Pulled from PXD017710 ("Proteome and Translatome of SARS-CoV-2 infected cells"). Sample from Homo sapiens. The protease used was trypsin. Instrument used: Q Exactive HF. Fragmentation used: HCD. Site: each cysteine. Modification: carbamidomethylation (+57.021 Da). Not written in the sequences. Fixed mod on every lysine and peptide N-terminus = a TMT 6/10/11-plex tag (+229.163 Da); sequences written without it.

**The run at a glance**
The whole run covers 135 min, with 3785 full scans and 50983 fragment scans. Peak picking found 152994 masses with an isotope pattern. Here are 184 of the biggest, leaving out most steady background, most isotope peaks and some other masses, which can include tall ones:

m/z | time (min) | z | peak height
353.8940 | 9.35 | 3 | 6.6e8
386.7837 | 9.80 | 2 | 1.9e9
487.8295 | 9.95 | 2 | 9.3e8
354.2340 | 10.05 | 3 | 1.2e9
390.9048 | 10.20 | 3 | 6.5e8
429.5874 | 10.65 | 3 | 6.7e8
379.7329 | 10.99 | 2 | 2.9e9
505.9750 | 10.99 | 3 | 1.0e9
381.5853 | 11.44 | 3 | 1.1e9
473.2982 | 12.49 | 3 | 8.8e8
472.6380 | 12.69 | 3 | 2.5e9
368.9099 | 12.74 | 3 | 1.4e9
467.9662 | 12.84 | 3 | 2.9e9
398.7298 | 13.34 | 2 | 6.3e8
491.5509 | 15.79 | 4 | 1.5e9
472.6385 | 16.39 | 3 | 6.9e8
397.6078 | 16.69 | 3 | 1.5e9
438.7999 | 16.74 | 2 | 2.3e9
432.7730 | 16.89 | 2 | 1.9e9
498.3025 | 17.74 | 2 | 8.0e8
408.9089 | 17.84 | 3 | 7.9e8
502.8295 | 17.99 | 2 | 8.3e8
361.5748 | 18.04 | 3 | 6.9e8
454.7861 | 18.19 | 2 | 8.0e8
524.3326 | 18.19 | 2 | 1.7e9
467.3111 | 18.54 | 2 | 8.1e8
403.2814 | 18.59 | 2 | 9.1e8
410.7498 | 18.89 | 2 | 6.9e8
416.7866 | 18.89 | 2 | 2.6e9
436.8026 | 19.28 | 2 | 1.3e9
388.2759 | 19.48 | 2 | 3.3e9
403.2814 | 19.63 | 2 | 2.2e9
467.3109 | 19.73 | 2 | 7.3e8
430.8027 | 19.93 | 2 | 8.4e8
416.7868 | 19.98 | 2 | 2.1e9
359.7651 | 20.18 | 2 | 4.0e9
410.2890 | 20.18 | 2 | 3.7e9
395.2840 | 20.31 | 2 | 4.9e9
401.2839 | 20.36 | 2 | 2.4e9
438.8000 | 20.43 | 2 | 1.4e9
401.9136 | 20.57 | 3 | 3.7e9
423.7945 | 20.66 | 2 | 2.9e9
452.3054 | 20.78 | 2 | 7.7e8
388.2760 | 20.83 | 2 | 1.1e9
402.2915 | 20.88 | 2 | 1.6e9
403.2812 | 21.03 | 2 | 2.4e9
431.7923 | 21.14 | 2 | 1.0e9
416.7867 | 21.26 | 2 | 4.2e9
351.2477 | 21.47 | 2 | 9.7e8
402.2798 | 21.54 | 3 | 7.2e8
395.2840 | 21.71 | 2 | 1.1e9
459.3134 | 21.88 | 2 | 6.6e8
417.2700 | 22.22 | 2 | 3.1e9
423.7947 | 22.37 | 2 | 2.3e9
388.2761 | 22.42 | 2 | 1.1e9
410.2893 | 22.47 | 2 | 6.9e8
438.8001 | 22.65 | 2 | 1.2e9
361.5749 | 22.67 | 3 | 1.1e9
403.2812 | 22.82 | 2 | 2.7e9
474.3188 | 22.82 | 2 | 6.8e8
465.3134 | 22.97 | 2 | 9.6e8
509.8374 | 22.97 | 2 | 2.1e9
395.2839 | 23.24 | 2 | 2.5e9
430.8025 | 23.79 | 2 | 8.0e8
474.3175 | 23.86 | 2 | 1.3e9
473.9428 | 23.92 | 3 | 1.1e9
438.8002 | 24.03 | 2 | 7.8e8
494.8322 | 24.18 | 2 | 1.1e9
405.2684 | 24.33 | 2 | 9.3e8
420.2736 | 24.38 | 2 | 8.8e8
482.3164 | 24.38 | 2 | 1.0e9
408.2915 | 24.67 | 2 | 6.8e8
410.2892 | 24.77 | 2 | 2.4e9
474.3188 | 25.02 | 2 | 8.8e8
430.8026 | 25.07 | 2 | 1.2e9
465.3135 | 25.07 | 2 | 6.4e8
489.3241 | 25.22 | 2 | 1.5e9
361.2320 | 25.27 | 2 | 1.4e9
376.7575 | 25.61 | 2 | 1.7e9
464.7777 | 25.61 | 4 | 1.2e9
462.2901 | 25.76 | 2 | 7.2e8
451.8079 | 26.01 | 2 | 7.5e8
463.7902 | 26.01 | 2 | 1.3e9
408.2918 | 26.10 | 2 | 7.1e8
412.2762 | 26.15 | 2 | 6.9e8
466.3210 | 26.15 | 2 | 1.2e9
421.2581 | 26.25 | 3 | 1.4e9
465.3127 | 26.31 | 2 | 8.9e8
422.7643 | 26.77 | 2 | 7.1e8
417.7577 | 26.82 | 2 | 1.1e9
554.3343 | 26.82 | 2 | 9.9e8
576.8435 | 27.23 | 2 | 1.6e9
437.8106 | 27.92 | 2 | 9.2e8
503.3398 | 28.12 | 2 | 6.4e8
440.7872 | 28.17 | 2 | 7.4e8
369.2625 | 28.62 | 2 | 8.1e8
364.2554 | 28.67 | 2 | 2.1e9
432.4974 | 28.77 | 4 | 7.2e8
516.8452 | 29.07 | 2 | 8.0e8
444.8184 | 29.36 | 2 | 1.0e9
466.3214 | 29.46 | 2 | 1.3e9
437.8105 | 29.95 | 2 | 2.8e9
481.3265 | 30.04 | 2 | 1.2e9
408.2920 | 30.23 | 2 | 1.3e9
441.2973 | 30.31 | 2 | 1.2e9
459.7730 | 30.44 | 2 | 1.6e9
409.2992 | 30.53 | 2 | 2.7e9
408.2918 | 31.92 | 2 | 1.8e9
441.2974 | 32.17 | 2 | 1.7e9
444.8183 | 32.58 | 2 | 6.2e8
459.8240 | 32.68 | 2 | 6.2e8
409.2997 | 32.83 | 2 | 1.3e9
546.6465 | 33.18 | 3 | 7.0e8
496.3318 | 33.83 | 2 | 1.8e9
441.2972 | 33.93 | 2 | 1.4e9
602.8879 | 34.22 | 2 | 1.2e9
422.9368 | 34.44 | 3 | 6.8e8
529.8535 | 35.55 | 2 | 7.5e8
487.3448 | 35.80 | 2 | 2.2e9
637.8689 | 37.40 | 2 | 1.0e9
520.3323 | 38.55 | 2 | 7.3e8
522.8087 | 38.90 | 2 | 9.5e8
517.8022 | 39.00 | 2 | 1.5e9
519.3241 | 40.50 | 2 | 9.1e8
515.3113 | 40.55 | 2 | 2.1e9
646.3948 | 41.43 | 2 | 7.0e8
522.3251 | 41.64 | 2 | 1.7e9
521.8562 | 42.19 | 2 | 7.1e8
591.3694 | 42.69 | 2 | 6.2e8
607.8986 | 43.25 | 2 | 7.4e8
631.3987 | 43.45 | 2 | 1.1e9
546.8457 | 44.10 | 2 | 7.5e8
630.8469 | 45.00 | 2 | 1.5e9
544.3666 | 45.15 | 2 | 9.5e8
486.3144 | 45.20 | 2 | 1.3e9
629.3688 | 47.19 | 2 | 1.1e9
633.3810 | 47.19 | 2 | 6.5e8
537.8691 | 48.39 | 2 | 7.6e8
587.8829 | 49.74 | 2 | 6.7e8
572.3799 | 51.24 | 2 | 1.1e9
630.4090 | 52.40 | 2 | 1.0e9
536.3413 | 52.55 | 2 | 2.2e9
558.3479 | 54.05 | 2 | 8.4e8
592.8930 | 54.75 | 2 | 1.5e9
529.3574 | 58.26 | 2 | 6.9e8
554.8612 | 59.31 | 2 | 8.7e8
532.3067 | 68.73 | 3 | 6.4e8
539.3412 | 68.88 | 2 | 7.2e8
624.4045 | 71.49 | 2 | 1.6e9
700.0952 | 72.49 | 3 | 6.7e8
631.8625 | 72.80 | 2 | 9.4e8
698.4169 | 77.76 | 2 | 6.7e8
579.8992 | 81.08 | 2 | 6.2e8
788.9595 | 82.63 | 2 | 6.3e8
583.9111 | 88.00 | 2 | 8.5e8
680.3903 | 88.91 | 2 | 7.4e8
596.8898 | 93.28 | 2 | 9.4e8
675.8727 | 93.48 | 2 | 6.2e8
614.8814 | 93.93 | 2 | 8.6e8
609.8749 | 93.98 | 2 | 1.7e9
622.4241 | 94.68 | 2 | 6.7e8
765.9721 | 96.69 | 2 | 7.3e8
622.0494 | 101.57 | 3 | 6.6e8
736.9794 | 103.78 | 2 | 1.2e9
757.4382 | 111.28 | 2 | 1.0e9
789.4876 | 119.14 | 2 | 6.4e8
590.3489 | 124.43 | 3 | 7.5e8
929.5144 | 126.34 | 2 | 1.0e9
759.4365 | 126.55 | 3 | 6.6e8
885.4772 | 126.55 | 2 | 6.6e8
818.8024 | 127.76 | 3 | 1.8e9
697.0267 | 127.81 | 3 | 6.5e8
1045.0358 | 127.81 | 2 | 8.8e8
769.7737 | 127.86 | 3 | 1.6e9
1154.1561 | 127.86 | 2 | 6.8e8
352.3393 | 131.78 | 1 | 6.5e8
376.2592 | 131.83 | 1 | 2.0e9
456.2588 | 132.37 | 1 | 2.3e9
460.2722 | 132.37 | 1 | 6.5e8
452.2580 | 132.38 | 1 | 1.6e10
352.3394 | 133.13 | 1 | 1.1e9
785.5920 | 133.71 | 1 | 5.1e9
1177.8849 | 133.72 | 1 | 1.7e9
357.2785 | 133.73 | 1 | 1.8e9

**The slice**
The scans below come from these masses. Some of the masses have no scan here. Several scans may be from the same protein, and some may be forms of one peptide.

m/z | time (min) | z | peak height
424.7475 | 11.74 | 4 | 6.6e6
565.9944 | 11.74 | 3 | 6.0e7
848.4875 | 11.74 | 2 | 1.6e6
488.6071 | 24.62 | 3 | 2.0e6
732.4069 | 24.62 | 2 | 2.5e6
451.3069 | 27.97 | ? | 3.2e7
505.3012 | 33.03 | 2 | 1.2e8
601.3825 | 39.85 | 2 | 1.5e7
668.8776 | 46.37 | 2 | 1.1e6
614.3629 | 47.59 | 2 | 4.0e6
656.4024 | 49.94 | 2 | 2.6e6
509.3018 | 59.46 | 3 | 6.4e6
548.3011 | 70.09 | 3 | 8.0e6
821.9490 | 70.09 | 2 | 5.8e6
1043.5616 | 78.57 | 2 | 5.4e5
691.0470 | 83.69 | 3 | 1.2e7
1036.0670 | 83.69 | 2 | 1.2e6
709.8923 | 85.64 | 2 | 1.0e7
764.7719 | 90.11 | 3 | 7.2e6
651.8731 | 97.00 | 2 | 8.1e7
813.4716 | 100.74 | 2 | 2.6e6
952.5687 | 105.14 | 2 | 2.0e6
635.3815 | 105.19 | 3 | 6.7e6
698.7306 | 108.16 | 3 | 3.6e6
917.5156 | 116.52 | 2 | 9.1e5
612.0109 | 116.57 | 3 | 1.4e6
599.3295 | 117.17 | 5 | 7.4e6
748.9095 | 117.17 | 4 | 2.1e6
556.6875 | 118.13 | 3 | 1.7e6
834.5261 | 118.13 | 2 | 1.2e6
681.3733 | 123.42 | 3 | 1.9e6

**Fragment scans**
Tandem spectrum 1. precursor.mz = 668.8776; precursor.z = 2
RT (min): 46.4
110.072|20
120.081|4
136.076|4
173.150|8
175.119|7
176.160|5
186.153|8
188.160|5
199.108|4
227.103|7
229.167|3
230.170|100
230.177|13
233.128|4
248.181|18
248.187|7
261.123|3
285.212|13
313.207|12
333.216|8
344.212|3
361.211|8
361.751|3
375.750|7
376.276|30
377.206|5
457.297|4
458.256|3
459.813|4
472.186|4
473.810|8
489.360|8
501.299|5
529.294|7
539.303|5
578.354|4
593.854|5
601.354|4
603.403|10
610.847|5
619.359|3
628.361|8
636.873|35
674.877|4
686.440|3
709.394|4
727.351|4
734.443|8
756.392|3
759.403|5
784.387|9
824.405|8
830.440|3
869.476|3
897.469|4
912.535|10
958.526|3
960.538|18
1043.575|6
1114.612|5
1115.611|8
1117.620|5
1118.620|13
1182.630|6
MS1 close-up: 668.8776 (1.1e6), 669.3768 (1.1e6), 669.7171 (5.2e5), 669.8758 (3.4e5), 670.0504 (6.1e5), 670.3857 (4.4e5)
Likeliest peptide: NGGAVMAMK
ID confidence: very likely, 90%
Assigned peaks: 230.170 -> whole tag, 344.212 -> b_1, 376.276 -> y_1, 458.256 -> b_3, 501.299 -> a_4, 529.294 -> b_4, 578.354 -> y_3, 628.361 -> b_5, 709.394 -> y_4, 759.403 -> b_6, 830.440 -> b_7

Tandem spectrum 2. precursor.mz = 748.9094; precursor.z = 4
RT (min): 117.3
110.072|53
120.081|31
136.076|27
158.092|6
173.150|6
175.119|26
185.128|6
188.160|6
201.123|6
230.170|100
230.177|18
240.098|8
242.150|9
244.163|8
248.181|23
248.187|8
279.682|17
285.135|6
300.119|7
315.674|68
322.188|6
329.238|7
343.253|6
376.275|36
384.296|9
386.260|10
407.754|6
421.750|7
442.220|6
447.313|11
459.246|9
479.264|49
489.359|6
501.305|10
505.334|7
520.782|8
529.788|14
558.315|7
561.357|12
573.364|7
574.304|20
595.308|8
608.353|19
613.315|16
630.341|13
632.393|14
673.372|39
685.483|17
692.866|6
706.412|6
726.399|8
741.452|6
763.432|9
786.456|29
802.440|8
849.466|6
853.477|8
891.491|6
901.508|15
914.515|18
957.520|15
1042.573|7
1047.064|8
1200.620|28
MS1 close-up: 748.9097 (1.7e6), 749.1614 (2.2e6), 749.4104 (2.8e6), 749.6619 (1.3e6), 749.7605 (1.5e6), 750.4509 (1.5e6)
Likeliest peptide: REDIVDTMVFKPSDVMLVHFR
ID confidence: near certain, 99%
Assigned peaks: 110.072 -> imm. H, 120.081 -> imm. F, 158.092 -> y_1-NH3, 175.119 -> y_1, 230.170 -> whole tag, 300.119 -> int. PSD, 315.674 -> b_3++, 322.188 -> y_2, 421.750 -> b_5++, 442.220 -> y_3-NH3, 459.246 -> y_3, 479.264 -> b_6++, 520.782 -> b_7-H2O++, 529.788 -> b_7++, 558.315 -> y_4, 595.308 -> b_8++, 613.315 -> b_3-NH3, 630.341 -> b_3, 726.399 -> b_4-NH3, 802.440 -> y_6, 901.508 -> y_7, 957.520 -> b_6, 1200.620 -> y_10
Likely also present: QTDVLQQLSIQMANAK, charge 3, m/z 749.43; its peaks: 376.275 -> y_1, 447.313 -> y_2, 561.357 -> y_3, 574.304 -> b_3, 632.393 -> y_4, 673.372 -> b_4, 763.432 -> y_5, 786.456 -> b_5, 891.491 -> y_6, 914.515 -> b_6, 1042.573 -> b_7

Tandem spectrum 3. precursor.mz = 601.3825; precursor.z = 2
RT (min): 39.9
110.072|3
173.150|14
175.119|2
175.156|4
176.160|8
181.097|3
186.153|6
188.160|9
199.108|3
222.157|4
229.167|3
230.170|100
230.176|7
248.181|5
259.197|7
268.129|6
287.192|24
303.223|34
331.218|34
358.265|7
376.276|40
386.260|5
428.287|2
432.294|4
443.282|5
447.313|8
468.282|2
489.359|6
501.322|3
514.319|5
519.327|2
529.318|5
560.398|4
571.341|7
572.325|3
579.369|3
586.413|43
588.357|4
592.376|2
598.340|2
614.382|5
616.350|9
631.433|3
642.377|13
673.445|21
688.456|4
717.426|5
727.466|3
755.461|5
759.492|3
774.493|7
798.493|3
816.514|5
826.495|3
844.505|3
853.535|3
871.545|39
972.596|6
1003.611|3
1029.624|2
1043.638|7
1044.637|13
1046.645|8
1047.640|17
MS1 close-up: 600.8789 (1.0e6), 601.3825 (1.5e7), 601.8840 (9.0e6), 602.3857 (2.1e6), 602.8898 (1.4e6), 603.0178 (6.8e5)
Likeliest peptide: TPTSPLK
ID confidence: toss-up, 50%
Other contenders: TPTSPIK (toss-up, 50%)
The sequence fits with Ile and with Leu.
Assigned peaks for the leading candidate: 181.097 -> int. PT-H2O, 199.108 -> int. PT, 230.170 -> whole tag, 303.223 -> a_1, 331.218 -> b_1, 358.265 -> y_1-H2O, 376.276 -> y_1, 489.359 -> y_2, 501.322 -> a_3, 529.318 -> b_3, 586.413 -> y_3, 588.357 -> a_4, 592.376 -> prec-H2O++, 598.340 -> b_4-H2O, 616.350 -> b_4, 673.445 -> y_4, 774.493 -> y_5, 798.493 -> a_6, 826.495 -> b_6, 853.535 -> y_6-H2O, 871.545 -> y_6
Likely also present: GVGAGAIAK, charge 2, m/z 601.39; its peaks: 386.260 -> b_2, 443.282 -> b_3, 447.313 -> y_2, 514.319 -> b_4, 560.398 -> y_3, 571.341 -> b_5, 631.433 -> y_4, 642.377 -> b_6, 688.456 -> y_5, 755.461 -> b_7, 759.492 -> y_6, 816.514 -> y_7

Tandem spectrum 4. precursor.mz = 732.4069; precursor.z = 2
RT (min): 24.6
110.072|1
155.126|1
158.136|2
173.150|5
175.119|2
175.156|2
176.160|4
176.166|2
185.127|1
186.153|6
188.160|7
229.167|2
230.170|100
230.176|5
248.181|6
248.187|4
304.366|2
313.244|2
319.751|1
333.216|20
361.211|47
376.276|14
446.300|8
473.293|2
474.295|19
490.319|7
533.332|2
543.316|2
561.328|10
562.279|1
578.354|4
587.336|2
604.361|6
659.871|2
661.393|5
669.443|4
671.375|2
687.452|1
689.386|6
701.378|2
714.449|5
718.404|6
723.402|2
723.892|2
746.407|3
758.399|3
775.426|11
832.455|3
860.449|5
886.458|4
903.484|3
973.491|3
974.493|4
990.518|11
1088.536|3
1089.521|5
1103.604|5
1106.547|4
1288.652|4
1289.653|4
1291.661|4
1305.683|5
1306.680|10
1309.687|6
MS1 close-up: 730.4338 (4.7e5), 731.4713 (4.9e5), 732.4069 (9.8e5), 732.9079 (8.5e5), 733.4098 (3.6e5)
Likeliest peptide: MISQGNNNK
ID confidence: near certain, 99%
Assigned peaks: 230.170 -> whole tag, 333.216 -> a_1, 361.211 -> b_1, 376.276 -> y_1, 446.300 -> a_2, 473.293 -> y_2-NH3, 474.295 -> b_2, 490.319 -> y_2, 533.332 -> a_3, 543.316 -> b_3-H2O, 561.328 -> b_3, 587.336 -> y_3-NH3, 604.361 -> y_3, 661.393 -> a_4, 671.375 -> b_4-H2O, 689.386 -> b_4, 701.378 -> y_4-NH3, 718.404 -> y_4, 723.402 -> prec-H2O++, 723.892 -> prec-NH3++, 746.407 -> b_5, 758.399 -> y_5-NH3, 775.426 -> y_5, 832.455 -> a_6, 860.449 -> b_6, 886.458 -> y_6-NH3, 903.484 -> y_6, 973.491 -> y_7-NH3, 974.493 -> b_7, 990.518 -> y_7, 1088.536 -> b_8, 1103.604 -> y_8

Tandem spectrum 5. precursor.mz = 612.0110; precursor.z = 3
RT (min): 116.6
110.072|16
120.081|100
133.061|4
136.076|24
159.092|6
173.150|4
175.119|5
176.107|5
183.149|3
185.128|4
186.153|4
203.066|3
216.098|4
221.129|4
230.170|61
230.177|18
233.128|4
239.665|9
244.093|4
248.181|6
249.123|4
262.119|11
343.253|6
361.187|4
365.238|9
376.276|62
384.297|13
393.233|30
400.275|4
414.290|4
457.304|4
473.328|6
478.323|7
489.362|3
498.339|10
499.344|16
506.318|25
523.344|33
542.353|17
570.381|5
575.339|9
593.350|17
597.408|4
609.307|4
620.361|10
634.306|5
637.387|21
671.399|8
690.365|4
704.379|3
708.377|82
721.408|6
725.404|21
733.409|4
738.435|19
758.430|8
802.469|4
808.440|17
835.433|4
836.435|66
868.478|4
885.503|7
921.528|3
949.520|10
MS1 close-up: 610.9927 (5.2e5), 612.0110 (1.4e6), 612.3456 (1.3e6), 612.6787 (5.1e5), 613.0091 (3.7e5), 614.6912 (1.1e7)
Likeliest peptide: YISDQLFTNFK
ID confidence: near certain, 99%
Assigned peaks: 120.081 -> imm. F, 136.076 -> imm. Y, 203.066 -> int. SD, 216.098 -> int. TN, 221.129 -> int. FT-CO, 230.170 -> whole tag, 244.093 -> int. DQ, 249.123 -> int. FT, 262.119 -> int. NF, 365.238 -> a_1, 376.276 -> y_1, 393.233 -> b_1, 478.323 -> a_2, 506.318 -> b_2, 523.344 -> y_2, 575.339 -> b_3-H2O, 593.350 -> b_3, 620.361 -> y_3-NH3, 637.387 -> y_3, 690.365 -> b_4-H2O, 708.377 -> b_4, 738.435 -> y_4, 808.440 -> a_5, 836.435 -> b_5, 868.478 -> y_5-NH3, 885.503 -> y_5, 921.528 -> a_6, 949.520 -> b_6

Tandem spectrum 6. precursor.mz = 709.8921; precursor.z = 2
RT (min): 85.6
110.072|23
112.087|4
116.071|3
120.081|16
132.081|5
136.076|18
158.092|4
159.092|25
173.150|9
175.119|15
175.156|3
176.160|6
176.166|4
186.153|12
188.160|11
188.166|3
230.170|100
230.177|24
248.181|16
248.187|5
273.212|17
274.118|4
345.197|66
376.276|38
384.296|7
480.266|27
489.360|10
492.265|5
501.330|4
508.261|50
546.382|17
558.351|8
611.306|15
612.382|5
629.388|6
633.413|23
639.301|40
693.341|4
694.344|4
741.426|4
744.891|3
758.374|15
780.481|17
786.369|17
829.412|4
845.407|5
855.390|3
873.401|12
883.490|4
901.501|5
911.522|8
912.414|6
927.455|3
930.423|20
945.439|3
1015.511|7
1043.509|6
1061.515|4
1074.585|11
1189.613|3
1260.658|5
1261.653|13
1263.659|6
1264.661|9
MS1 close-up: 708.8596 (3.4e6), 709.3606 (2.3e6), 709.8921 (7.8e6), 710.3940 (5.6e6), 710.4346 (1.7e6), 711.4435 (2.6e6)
Likeliest peptide: DYMFSGLK
ID confidence: near certain, 99%
Assigned peaks: 120.081 -> imm. F, 136.076 -> imm. Y, 230.170 -> whole tag, 345.197 -> b_1, 376.276 -> y_1, 480.266 -> a_2, 489.360 -> y_2, 508.261 -> b_2, 546.382 -> y_3, 611.306 -> a_3, 633.413 -> y_4, 639.301 -> b_3, 758.374 -> a_4, 780.481 -> y_5, 786.369 -> b_4, 845.407 -> a_5, 855.390 -> b_5-H2O, 873.401 -> b_5, 911.522 -> y_6, 912.414 -> b_6-H2O, 930.423 -> b_6, 1015.511 -> a_7, 1043.509 -> b_7, 1074.585 -> y_7

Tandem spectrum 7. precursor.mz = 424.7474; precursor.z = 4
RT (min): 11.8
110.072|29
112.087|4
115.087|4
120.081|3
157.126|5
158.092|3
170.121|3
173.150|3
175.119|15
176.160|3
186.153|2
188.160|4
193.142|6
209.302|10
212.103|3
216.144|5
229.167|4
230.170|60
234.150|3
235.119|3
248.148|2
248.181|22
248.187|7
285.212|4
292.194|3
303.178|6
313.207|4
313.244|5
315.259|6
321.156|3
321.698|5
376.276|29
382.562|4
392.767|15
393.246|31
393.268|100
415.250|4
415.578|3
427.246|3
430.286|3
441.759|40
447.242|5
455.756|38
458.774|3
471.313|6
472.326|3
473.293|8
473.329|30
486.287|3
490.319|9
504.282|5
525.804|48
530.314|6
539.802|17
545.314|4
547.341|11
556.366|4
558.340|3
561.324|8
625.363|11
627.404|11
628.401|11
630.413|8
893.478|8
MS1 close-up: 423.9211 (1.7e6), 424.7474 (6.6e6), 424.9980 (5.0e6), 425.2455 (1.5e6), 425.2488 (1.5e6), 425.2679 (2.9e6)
Likeliest peptide: GGAARPNGPAAGNK
ID confidence: near certain, 99%
Assigned peaks: 112.087 -> imm. R-NH3, 230.170 -> whole tag, 321.698 -> b_5++, 376.276 -> y_1, 415.250 -> b_3, 427.246 -> b_7++, 447.242 -> b_8-NH3++, 455.756 -> b_8++, 473.293 -> y_2-NH3, 486.287 -> b_4, 490.319 -> y_2, 504.282 -> b_9++, 530.314 -> y_3-NH3, 539.802 -> b_10++, 547.341 -> y_3, 625.363 -> b_5-NH3, 893.478 -> b_8-NH3

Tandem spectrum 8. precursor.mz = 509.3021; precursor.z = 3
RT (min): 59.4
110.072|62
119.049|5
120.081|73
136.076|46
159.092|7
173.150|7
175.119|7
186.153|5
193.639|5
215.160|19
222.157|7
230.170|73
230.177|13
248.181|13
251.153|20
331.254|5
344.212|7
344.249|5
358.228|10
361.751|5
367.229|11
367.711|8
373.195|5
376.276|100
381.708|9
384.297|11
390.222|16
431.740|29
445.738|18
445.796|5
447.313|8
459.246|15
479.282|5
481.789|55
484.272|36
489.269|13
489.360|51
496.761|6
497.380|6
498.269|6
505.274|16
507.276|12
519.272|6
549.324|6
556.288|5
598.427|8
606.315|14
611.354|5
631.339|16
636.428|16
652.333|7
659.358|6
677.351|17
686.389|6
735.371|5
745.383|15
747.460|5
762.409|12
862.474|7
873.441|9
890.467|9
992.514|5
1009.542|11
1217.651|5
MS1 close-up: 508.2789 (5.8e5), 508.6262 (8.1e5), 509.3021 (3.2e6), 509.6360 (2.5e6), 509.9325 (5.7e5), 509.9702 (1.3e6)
Likeliest peptide: RDFNQFIK
ID confidence: near certain, 99%
Assigned peaks: 120.081 -> imm. F, 193.639 -> b_1++, 230.170 -> whole tag, 251.153 -> b_2++, 373.195 -> b_4-NH3++, 376.276 -> y_1, 381.708 -> b_4++, 445.738 -> b_5++, 484.272 -> b_2-NH3, 489.360 -> y_2, 519.272 -> b_6++, 631.339 -> b_3-NH3, 636.428 -> y_3, 745.383 -> b_4-NH3, 747.460 -> y_4-NH3, 762.409 -> b_4, 862.474 -> a_5, 873.441 -> b_5-NH3, 890.467 -> b_5

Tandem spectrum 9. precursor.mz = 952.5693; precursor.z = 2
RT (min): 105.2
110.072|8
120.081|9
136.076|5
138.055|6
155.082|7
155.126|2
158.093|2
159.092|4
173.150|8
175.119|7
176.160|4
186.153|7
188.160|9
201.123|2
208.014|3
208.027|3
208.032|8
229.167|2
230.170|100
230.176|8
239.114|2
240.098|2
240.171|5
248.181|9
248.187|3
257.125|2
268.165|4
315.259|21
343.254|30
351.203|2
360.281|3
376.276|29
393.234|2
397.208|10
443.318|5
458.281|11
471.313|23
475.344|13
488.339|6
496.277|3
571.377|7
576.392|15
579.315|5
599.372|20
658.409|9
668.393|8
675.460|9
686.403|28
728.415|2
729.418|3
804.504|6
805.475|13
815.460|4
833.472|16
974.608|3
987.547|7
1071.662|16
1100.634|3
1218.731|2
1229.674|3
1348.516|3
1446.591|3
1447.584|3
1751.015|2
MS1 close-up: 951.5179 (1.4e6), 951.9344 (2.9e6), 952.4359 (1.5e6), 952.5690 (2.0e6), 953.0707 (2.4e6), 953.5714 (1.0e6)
Likeliest peptide: LQQSFPGIEVTVK
ID confidence: near certain, 99%
Assigned peaks: 120.081 -> imm. F, 155.082 -> int. PG, 201.123 -> int. VT, 230.170 -> whole tag, 257.125 -> int. QQ, 268.165 -> int. PGI, 315.259 -> a_1, 343.254 -> b_1, 376.276 -> y_1, 397.208 -> int. PGIE, 443.318 -> a_2, 471.313 -> b_2, 475.344 -> y_2, 496.277 -> int. PGIEV, 571.377 -> a_3, 576.392 -> y_3, 599.372 -> b_3, 658.409 -> a_4, 668.393 -> b_4-H2O, 675.460 -> y_4, 686.403 -> b_4, 804.504 -> y_5, 805.475 -> a_5, 815.460 -> b_5-H2O, 833.472 -> b_5, 974.608 -> y_7, 987.547 -> b_7, 1071.662 -> y_8, 1100.634 -> b_8, 1218.731 -> y_9, 1229.674 -> b_9

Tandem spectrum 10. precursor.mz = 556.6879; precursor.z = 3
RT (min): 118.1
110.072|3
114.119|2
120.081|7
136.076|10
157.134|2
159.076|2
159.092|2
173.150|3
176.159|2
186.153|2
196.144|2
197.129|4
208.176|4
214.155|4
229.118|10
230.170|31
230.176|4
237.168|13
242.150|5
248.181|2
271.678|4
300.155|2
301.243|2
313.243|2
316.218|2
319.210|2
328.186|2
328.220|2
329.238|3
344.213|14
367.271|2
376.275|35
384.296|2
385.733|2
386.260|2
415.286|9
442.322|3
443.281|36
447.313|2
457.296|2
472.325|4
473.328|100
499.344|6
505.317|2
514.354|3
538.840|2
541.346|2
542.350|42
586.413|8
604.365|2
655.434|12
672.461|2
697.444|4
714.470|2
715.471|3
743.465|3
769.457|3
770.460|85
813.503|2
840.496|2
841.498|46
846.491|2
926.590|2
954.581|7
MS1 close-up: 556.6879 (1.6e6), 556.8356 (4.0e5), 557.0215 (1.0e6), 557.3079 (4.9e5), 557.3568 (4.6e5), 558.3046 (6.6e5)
Likeliest peptide: NVVLDALQLPK
ID confidence: near certain, 99%
Assigned peaks: 214.155 -> int. LQ-CO, 229.118 -> int. LD, 230.170 -> whole tag, 237.168 -> y_2++, 242.150 -> int. LQ, 300.155 -> int. LDA, 316.218 -> a_1, 328.186 -> int. VLD, 344.213 -> b_1, 376.275 -> y_1, 415.286 -> a_2, 443.281 -> b_2, 473.328 -> y_2, 514.354 -> a_3, 542.350 -> b_3, 586.413 -> y_3, 655.434 -> b_4, 697.444 -> y_4-NH3, 714.470 -> y_4, 770.460 -> b_5, 813.503 -> a_6, 841.498 -> b_6, 926.590 -> a_7, 954.581 -> b_7

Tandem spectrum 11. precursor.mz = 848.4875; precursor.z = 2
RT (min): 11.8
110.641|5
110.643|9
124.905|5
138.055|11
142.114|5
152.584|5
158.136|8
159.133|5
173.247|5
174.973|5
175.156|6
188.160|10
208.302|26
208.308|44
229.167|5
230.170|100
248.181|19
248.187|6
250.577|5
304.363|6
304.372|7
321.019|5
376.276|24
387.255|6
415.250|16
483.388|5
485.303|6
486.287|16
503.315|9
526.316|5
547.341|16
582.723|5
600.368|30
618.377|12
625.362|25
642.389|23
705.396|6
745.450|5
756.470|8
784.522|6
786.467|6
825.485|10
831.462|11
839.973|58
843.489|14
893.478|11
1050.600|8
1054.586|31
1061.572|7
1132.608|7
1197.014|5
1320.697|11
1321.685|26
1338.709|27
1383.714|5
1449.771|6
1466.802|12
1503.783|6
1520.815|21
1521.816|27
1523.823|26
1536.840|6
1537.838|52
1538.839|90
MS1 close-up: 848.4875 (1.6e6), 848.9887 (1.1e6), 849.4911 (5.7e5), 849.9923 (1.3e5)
Same neutral mass as scan 7, at another charge and at about the same time. Recurring here: that scan's b_3, b_4, y_1 and y_3.
Likeliest peptide: GGAARPNGPAAGNK
ID confidence: near certain, 99%
Assigned peaks: 230.170 -> whole tag, 376.276 -> y_1, 387.255 -> a_3, 415.250 -> b_3, 486.287 -> b_4, 547.341 -> y_3, 600.368 -> y_4-H2O, 618.377 -> y_4, 625.362 -> b_5-NH3, 642.389 -> b_5, 705.396 -> y_13++, 786.467 -> y_6, 839.973 -> prec-NH3++, 843.489 -> y_7, 893.478 -> b_8-NH3, 1054.586 -> y_9, 1061.572 -> b_10-NH3, 1132.608 -> b_11-NH3, 1320.697 -> b_13

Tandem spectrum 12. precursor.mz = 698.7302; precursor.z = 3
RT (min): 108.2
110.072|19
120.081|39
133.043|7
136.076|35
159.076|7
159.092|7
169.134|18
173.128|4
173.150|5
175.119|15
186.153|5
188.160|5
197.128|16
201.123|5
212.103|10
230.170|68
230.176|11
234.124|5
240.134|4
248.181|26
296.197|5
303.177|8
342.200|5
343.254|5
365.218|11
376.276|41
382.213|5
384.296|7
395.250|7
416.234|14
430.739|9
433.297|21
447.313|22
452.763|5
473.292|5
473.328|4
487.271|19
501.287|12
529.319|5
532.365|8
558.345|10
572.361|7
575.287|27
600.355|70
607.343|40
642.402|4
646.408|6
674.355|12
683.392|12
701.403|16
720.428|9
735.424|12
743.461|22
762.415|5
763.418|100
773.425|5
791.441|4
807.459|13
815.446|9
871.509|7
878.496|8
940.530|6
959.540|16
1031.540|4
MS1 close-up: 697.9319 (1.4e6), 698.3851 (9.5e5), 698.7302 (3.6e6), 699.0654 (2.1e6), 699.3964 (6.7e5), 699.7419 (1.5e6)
Likeliest peptide: ADALYPVVSAASICAK
ID confidence: near certain, 99%
Assigned peaks: 133.043 -> imm. C(cam), 136.076 -> imm. Y, 159.076 -> int. SA, 169.134 -> int. PV-CO, 173.128 -> int. SI-CO, 197.128 -> int. PV, 201.123 -> int. SI, 230.170 -> whole tag, 296.197 -> int. PVV, 376.276 -> y_1, 416.234 -> b_2, 447.313 -> y_2, 487.271 -> b_3, 572.361 -> a_4, 600.355 -> b_4, 607.343 -> y_3, 720.428 -> y_4, 735.424 -> a_5, 763.418 -> b_5, 807.459 -> y_5, 878.496 -> y_6, 959.540 -> b_7

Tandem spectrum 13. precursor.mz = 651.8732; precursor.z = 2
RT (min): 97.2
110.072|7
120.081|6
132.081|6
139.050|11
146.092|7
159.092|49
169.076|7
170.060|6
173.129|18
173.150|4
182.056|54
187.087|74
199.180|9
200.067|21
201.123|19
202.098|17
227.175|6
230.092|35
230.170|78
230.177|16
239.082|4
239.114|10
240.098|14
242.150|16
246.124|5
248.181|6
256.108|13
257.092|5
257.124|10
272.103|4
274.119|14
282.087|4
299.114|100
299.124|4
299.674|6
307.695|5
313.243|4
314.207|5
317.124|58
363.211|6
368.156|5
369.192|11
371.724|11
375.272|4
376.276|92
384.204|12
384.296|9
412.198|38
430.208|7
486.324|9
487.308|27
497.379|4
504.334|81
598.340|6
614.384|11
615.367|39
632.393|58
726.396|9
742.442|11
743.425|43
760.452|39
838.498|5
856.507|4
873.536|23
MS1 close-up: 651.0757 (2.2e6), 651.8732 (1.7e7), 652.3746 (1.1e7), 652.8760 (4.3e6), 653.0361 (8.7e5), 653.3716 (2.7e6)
Likeliest peptide: not identified

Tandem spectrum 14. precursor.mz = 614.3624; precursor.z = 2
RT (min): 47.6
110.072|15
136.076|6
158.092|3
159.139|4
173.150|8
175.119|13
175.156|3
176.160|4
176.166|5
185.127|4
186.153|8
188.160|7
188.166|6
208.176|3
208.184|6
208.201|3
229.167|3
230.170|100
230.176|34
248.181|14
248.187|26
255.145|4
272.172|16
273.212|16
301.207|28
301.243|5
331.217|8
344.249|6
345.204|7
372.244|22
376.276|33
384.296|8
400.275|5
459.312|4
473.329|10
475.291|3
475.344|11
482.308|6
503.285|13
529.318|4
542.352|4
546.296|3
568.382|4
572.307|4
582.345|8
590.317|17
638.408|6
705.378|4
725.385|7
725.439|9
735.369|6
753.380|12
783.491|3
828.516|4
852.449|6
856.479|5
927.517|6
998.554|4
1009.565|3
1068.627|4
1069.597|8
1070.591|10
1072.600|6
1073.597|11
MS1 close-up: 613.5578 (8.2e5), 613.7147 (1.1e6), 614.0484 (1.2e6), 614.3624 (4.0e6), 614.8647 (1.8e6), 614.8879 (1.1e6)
Likeliest peptide: AAMSYVK
ID confidence: near certain, 99%
Assigned peaks: 136.076 -> imm. Y, 230.170 -> whole tag, 273.212 -> a_1, 301.207 -> b_1, 344.249 -> a_2, 372.244 -> b_2, 376.276 -> y_1, 475.291 -> a_3, 475.344 -> y_2, 503.285 -> b_3, 572.307 -> b_4-H2O, 590.317 -> b_4, 638.408 -> y_3, 725.385 -> a_5, 725.439 -> y_4, 735.369 -> b_5-H2O, 753.380 -> b_5, 852.449 -> b_6, 856.479 -> y_5, 927.517 -> y_6

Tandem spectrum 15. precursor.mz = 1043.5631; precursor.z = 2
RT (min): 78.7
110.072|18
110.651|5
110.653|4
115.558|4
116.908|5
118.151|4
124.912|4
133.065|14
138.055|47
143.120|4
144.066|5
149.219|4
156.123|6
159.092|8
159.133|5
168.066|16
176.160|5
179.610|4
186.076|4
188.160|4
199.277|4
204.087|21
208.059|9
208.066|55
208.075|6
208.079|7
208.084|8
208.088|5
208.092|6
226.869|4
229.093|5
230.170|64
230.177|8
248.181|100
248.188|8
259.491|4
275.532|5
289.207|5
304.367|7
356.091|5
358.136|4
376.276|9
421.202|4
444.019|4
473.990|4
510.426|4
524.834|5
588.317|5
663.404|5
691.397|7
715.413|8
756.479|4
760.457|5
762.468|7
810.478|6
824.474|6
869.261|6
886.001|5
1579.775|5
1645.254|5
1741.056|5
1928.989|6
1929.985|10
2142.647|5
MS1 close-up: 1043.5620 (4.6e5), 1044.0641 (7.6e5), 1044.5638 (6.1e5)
Likeliest peptide: unidentified

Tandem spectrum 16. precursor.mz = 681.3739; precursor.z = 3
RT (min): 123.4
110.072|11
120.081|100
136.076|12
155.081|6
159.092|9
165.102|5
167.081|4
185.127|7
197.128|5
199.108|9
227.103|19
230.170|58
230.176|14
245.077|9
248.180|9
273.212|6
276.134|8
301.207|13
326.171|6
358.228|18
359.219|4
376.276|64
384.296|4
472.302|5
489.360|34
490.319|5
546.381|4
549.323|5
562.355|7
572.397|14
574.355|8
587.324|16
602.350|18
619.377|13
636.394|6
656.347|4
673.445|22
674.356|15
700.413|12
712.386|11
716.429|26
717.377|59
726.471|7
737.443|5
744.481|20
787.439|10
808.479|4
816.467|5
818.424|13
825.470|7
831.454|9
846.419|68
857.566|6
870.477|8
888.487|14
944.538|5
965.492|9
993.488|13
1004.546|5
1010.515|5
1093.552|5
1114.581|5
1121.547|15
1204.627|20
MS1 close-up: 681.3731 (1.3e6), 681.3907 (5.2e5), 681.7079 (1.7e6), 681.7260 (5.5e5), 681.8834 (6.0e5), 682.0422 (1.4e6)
Likeliest peptide: AGPFDEFQIATM[+15.9949]LK
ID confidence: near certain, 99%
Assigned peaks: 120.081 -> imm. F, 155.081 -> int. GP, 185.127 -> int. IA, 230.170 -> whole tag, 245.077 -> int. DE, 273.212 -> a_1, 276.134 -> int. FQ, 301.207 -> b_1, 358.228 -> b_2, 376.276 -> y_1, 489.360 -> y_2, 572.397 -> y_3-CH4SO, 574.355 -> a_4, 602.350 -> b_4, 636.394 -> y_3, 673.445 -> y_4-CH4SO, 717.377 -> b_5, 737.443 -> y_4, 744.481 -> y_5-CH4SO, 808.479 -> y_5, 818.424 -> a_6, 846.419 -> b_6, 857.566 -> y_6-CH4SO, 965.492 -> a_7, 993.488 -> b_7, 1093.552 -> a_8, 1121.547 -> b_8
Likely also present: ELDSITPEVLPGWK, charge 3, m/z 681.39; its peaks: 562.355 -> y_2, 587.324 -> b_3, 619.377 -> y_3, 674.356 -> b_4, 716.429 -> y_4, 787.439 -> b_5, 888.487 -> b_6, 1114.581 -> b_8

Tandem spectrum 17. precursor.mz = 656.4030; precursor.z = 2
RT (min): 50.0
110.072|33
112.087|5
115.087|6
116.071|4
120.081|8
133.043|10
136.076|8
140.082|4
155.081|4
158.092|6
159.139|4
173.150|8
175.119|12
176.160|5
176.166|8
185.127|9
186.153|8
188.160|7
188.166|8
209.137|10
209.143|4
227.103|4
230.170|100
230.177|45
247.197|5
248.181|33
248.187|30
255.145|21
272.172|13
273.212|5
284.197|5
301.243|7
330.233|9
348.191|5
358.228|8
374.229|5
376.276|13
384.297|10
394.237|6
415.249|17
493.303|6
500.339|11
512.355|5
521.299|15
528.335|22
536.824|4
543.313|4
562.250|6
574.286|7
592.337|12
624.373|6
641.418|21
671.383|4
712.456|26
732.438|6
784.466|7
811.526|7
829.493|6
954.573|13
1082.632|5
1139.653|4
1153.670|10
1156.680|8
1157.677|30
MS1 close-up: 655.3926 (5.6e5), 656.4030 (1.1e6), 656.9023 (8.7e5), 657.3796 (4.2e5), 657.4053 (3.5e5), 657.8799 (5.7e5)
Likeliest peptide: QGIIAVTQPR
ID confidence: near certain, 99%
Assigned peaks: 112.087 -> imm. R-NH3, 158.092 -> y_1-NH3, 175.119 -> y_1, 230.170 -> whole tag, 255.145 -> y_2-NH3, 272.172 -> y_2, 284.197 -> int. GII, 330.233 -> a_1, 358.228 -> b_1, 415.249 -> b_2, 500.339 -> a_3, 528.335 -> b_3, 641.418 -> b_4, 671.383 -> y_6, 712.456 -> b_5, 784.466 -> y_7, 811.526 -> b_6, 954.573 -> y_9

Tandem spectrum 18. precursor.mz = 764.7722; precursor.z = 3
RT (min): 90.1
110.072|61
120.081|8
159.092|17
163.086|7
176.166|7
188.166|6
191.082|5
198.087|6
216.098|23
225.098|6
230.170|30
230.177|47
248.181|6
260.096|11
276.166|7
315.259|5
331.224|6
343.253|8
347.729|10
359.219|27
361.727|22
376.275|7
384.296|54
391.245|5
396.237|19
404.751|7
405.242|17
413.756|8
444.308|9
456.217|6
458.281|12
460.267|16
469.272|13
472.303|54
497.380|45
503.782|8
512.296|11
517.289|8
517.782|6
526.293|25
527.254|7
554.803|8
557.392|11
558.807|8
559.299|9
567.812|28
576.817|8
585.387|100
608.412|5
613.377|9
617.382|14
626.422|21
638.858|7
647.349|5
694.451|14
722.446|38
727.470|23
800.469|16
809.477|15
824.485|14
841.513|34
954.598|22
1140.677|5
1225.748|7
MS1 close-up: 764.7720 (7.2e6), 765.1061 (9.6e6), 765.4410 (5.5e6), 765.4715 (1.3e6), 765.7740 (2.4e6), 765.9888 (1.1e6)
Likeliest peptide: unidentified

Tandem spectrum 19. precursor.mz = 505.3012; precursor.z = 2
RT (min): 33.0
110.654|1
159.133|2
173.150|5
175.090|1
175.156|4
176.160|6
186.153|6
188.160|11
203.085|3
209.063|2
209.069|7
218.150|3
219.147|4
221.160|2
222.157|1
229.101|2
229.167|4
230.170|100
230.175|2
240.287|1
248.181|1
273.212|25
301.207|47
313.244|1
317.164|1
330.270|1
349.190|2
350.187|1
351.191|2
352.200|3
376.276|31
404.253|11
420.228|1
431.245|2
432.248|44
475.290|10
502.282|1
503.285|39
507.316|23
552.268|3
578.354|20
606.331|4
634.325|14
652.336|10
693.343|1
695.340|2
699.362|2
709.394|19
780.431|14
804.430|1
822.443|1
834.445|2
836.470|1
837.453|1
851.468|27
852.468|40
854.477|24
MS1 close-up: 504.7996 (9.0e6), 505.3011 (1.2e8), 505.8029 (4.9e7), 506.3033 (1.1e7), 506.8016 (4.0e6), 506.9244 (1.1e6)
Likeliest peptide: not identified

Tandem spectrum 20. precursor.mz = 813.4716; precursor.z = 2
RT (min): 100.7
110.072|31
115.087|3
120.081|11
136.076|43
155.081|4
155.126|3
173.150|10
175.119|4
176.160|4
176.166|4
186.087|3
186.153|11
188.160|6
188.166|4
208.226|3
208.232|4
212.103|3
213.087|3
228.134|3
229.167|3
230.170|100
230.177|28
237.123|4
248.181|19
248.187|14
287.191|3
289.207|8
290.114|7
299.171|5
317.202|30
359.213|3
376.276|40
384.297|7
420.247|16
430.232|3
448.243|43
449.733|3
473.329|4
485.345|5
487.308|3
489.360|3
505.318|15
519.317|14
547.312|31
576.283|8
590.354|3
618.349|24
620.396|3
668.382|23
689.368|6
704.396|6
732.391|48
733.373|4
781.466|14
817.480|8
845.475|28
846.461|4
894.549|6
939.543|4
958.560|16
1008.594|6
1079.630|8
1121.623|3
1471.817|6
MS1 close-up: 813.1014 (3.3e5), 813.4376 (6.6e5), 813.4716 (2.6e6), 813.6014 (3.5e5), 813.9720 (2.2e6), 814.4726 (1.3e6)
Likeliest peptide: SMVANLLYEK
ID confidence: near certain, 99%
Assigned peaks: 136.076 -> imm. Y, 186.087 -> int. AN, 228.134 -> int. NL, 230.170 -> whole tag, 289.207 -> a_1, 299.171 -> int. ANL, 317.202 -> b_1, 376.276 -> y_1, 420.247 -> a_2, 430.232 -> b_2-H2O, 448.243 -> b_2, 487.308 -> y_2-H2O, 505.318 -> y_2, 519.317 -> a_3, 547.312 -> b_3, 590.354 -> a_4, 618.349 -> b_4, 668.382 -> y_3, 704.396 -> a_5, 732.391 -> b_5, 781.466 -> y_4, 817.480 -> a_6, 845.475 -> b_6, 894.549 -> y_5, 958.560 -> b_7, 1008.594 -> y_6, 1079.630 -> y_7, 1121.623 -> b_8

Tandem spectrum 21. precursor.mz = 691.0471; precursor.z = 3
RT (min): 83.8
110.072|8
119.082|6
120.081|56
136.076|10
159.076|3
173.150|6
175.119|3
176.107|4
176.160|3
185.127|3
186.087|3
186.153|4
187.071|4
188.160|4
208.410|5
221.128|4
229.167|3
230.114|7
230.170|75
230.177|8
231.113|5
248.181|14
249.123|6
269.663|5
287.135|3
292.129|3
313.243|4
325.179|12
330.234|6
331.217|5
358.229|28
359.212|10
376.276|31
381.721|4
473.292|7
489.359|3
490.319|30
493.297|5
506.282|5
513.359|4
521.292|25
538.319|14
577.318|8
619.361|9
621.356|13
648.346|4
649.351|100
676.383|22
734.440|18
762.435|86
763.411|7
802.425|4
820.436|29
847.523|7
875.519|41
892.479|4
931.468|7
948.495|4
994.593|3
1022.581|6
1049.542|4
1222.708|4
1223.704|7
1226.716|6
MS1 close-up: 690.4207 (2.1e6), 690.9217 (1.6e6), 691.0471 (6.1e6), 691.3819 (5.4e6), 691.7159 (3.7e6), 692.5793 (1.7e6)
Likeliest peptide: QYQLLFTQGSGENK
ID confidence: near certain, 99%
Assigned peaks: 120.081 -> imm. F, 136.076 -> imm. Y, 159.076 -> int. GE-CO, 186.087 -> int. QG, 187.071 -> int. GE, 221.128 -> int. FT-CO, 230.114 -> int. TQ, 230.170 -> whole tag, 231.113 -> int. FT-H2O, 249.123 -> int. FT, 287.135 -> int. TQG, 292.129 -> int. YQ, 330.234 -> a_1, 358.229 -> b_1, 376.276 -> y_1, 473.292 -> y_2-NH3, 490.319 -> y_2, 493.297 -> a_2, 521.292 -> b_2, 619.361 -> y_3, 621.356 -> a_3, 649.351 -> b_3, 676.383 -> y_4, 734.440 -> a_4, 762.435 -> b_4, 763.411 -> y_5, 802.425 -> y_6-H2O, 820.436 -> y_6, 847.523 -> a_5, 875.519 -> b_5, 931.468 -> y_7-NH3, 948.495 -> y_7, 994.593 -> a_6, 1022.581 -> b_6, 1049.542 -> y_8

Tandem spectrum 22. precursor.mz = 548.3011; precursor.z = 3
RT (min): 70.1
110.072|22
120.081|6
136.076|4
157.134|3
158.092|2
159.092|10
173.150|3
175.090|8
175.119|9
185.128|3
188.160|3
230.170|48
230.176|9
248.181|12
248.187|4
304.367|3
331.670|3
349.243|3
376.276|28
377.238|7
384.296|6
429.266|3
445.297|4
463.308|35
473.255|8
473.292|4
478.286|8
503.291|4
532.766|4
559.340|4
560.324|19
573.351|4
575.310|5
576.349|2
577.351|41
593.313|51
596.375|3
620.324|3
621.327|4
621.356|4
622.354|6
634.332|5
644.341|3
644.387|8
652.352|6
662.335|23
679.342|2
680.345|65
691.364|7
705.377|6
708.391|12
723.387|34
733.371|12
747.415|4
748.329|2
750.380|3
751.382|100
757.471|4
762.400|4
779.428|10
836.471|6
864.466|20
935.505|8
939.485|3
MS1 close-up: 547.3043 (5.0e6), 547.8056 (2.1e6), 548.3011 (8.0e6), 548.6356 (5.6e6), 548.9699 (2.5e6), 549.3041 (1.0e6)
Likeliest peptide: FTDSAIAMNSK
ID confidence: near certain, 99%
Assigned peaks: 120.081 -> imm. F, 157.134 -> int. AI-CO, 185.128 -> int. AI, 230.170 -> whole tag, 349.243 -> a_1, 376.276 -> y_1, 377.238 -> b_1, 445.297 -> y_2-H2O, 463.308 -> y_2, 478.286 -> b_2, 559.340 -> y_3-H2O, 560.324 -> y_3-NH3, 577.351 -> y_3, 593.313 -> b_3, 652.352 -> a_4, 662.335 -> b_4-H2O, 680.345 -> b_4, 691.364 -> y_4-NH3, 708.391 -> y_4, 723.387 -> a_5, 733.371 -> b_5-H2O, 751.382 -> b_5, 762.400 -> y_5-NH3, 779.428 -> y_5, 836.471 -> a_6, 864.466 -> b_6, 935.505 -> b_7

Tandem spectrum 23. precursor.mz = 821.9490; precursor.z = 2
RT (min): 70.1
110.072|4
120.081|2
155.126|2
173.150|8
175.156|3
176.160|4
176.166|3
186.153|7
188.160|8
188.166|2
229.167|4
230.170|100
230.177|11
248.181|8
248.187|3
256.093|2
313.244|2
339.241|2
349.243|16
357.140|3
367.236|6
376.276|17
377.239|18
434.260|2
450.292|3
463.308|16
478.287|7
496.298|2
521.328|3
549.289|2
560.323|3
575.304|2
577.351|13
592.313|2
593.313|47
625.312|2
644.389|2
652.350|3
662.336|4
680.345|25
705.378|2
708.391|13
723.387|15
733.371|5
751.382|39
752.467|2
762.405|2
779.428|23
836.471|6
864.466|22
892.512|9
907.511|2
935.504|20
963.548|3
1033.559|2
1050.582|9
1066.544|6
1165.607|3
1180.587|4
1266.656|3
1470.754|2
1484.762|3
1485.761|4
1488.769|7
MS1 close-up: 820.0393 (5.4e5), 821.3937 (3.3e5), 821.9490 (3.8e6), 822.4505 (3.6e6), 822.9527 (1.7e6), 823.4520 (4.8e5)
Same neutral mass as scan 22, in a different charge state and at about the same time. The peaks in common include scan 22's b_5, b_6, b_7, y_1, y_2, y_3, y_4 and y_5.
Likeliest peptide: FTDSAIAMNSK
ID confidence: near certain, 99%
Assigned peaks: 120.081 -> imm. F, 230.170 -> whole tag, 349.243 -> a_1, 376.276 -> y_1, 377.239 -> b_1, 450.292 -> a_2, 463.308 -> y_2, 478.287 -> b_2, 560.323 -> y_3-NH3, 575.304 -> b_3-H2O, 577.351 -> y_3, 593.313 -> b_3, 652.350 -> a_4, 662.336 -> b_4-H2O, 680.345 -> b_4, 708.391 -> y_4, 723.387 -> a_5, 733.371 -> b_5-H2O, 751.382 -> b_5, 762.405 -> y_5-NH3, 779.428 -> y_5, 836.471 -> a_6, 864.466 -> b_6, 892.512 -> y_6, 907.511 -> a_7, 935.504 -> b_7, 963.548 -> y_7, 1033.559 -> y_8-NH3, 1050.582 -> y_8, 1066.544 -> b_8, 1165.607 -> y_9, 1180.587 -> b_9, 1266.656 -> y_10

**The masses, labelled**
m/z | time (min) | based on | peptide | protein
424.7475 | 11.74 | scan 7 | GGAARPNGPAAGNK | RAB5C
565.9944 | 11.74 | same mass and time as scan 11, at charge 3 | GGAARPNGPAAGNK | RAB5C
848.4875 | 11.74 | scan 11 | GGAARPNGPAAGNK | RAB5C
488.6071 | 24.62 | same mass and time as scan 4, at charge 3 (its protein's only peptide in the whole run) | MISQGNNNK | CNOT10 (rests on one peptide)
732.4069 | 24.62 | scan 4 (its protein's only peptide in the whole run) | MISQGNNNK | CNOT10 (rests on one peptide)
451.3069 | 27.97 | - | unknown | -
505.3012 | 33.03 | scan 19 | unknown | -
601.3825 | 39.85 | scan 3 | TPTSPLK (I or L uncertain) | SMARCA5 (or a close relative)
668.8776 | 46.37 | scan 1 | NGGAVMAMK | PSMB3
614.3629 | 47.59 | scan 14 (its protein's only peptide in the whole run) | AAMSYVK | STAG2 (rests on one peptide)
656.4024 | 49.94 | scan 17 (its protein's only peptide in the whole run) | QGIIAVTQPR | DHX33 (rests on one peptide)
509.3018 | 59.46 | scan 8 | RDFNQFIK | SMARCA5 (or a close relative)
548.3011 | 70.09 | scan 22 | FTDSAIAMNSK | ATXN2L
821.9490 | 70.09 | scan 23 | FTDSAIAMNSK | ATXN2L
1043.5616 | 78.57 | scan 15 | unknown | -
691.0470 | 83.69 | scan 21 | QYQLLFTQGSGENK | HM13
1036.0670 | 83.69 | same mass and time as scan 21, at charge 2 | QYQLLFTQGSGENK | HM13
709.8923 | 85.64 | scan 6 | DYMFSGLK | RP2
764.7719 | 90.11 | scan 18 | unknown | -
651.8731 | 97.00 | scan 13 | unknown | -
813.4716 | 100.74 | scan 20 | SMVANLLYEK | PSMB3
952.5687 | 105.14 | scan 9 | LQQSFPGIEVTVK | RNASEH2A
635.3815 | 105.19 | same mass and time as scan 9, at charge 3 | LQQSFPGIEVTVK | RNASEH2A
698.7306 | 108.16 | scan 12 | ADALYPVVSAASICAK | RNASEH2A
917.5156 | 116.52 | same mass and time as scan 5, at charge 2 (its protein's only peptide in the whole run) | YISDQLFTNFK | DNMBP (rests on one peptide)
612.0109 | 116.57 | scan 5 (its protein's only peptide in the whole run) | YISDQLFTNFK | DNMBP (rests on one peptide)
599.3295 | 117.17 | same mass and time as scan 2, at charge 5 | REDIVDTMVFKPSDVMLVHFR | ATXN2L
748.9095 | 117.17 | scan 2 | REDIVDTMVFKPSDVMLVHFR | ATXN2L
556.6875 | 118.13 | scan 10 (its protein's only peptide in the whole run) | NVVLDALQLPK | FBXL18 (rests on one peptide)
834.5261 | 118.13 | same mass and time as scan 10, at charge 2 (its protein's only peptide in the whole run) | NVVLDALQLPK | FBXL18 (rests on one peptide)
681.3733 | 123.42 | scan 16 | AGPFDEFQIATM[+15.9949]LK | STK26

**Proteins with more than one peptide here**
- Scans 1 and 20: 2 peptides of Proteasome subunit beta type-3 (PSMB3, P49720). These scans cover residues 7-15 and 89-98 of its 205 residues.
- Scans 2, 22 and 23: 2 peptides of Ataxin-2-like protein (ATXN2L, Q8WWM7). These scans cover residues 176-196 and 208-218 of its 1075 residues.
- Scans 3 and 8: 2 peptides of SWI/SNF-related matrix-associated actin-dependent regulator of chromatin subfamily A member 5 (SMARCA5, O60264). These scans cover residues 113-119 and 848-855 of its 1052 residues. Each could also come from a close relative.
- Scans 9 and 12: 2 peptides of Ribonuclease H2 subunit A (RNASEH2A, O75792). These scans cover residues 153-165 and 168-183 of its 299 residues.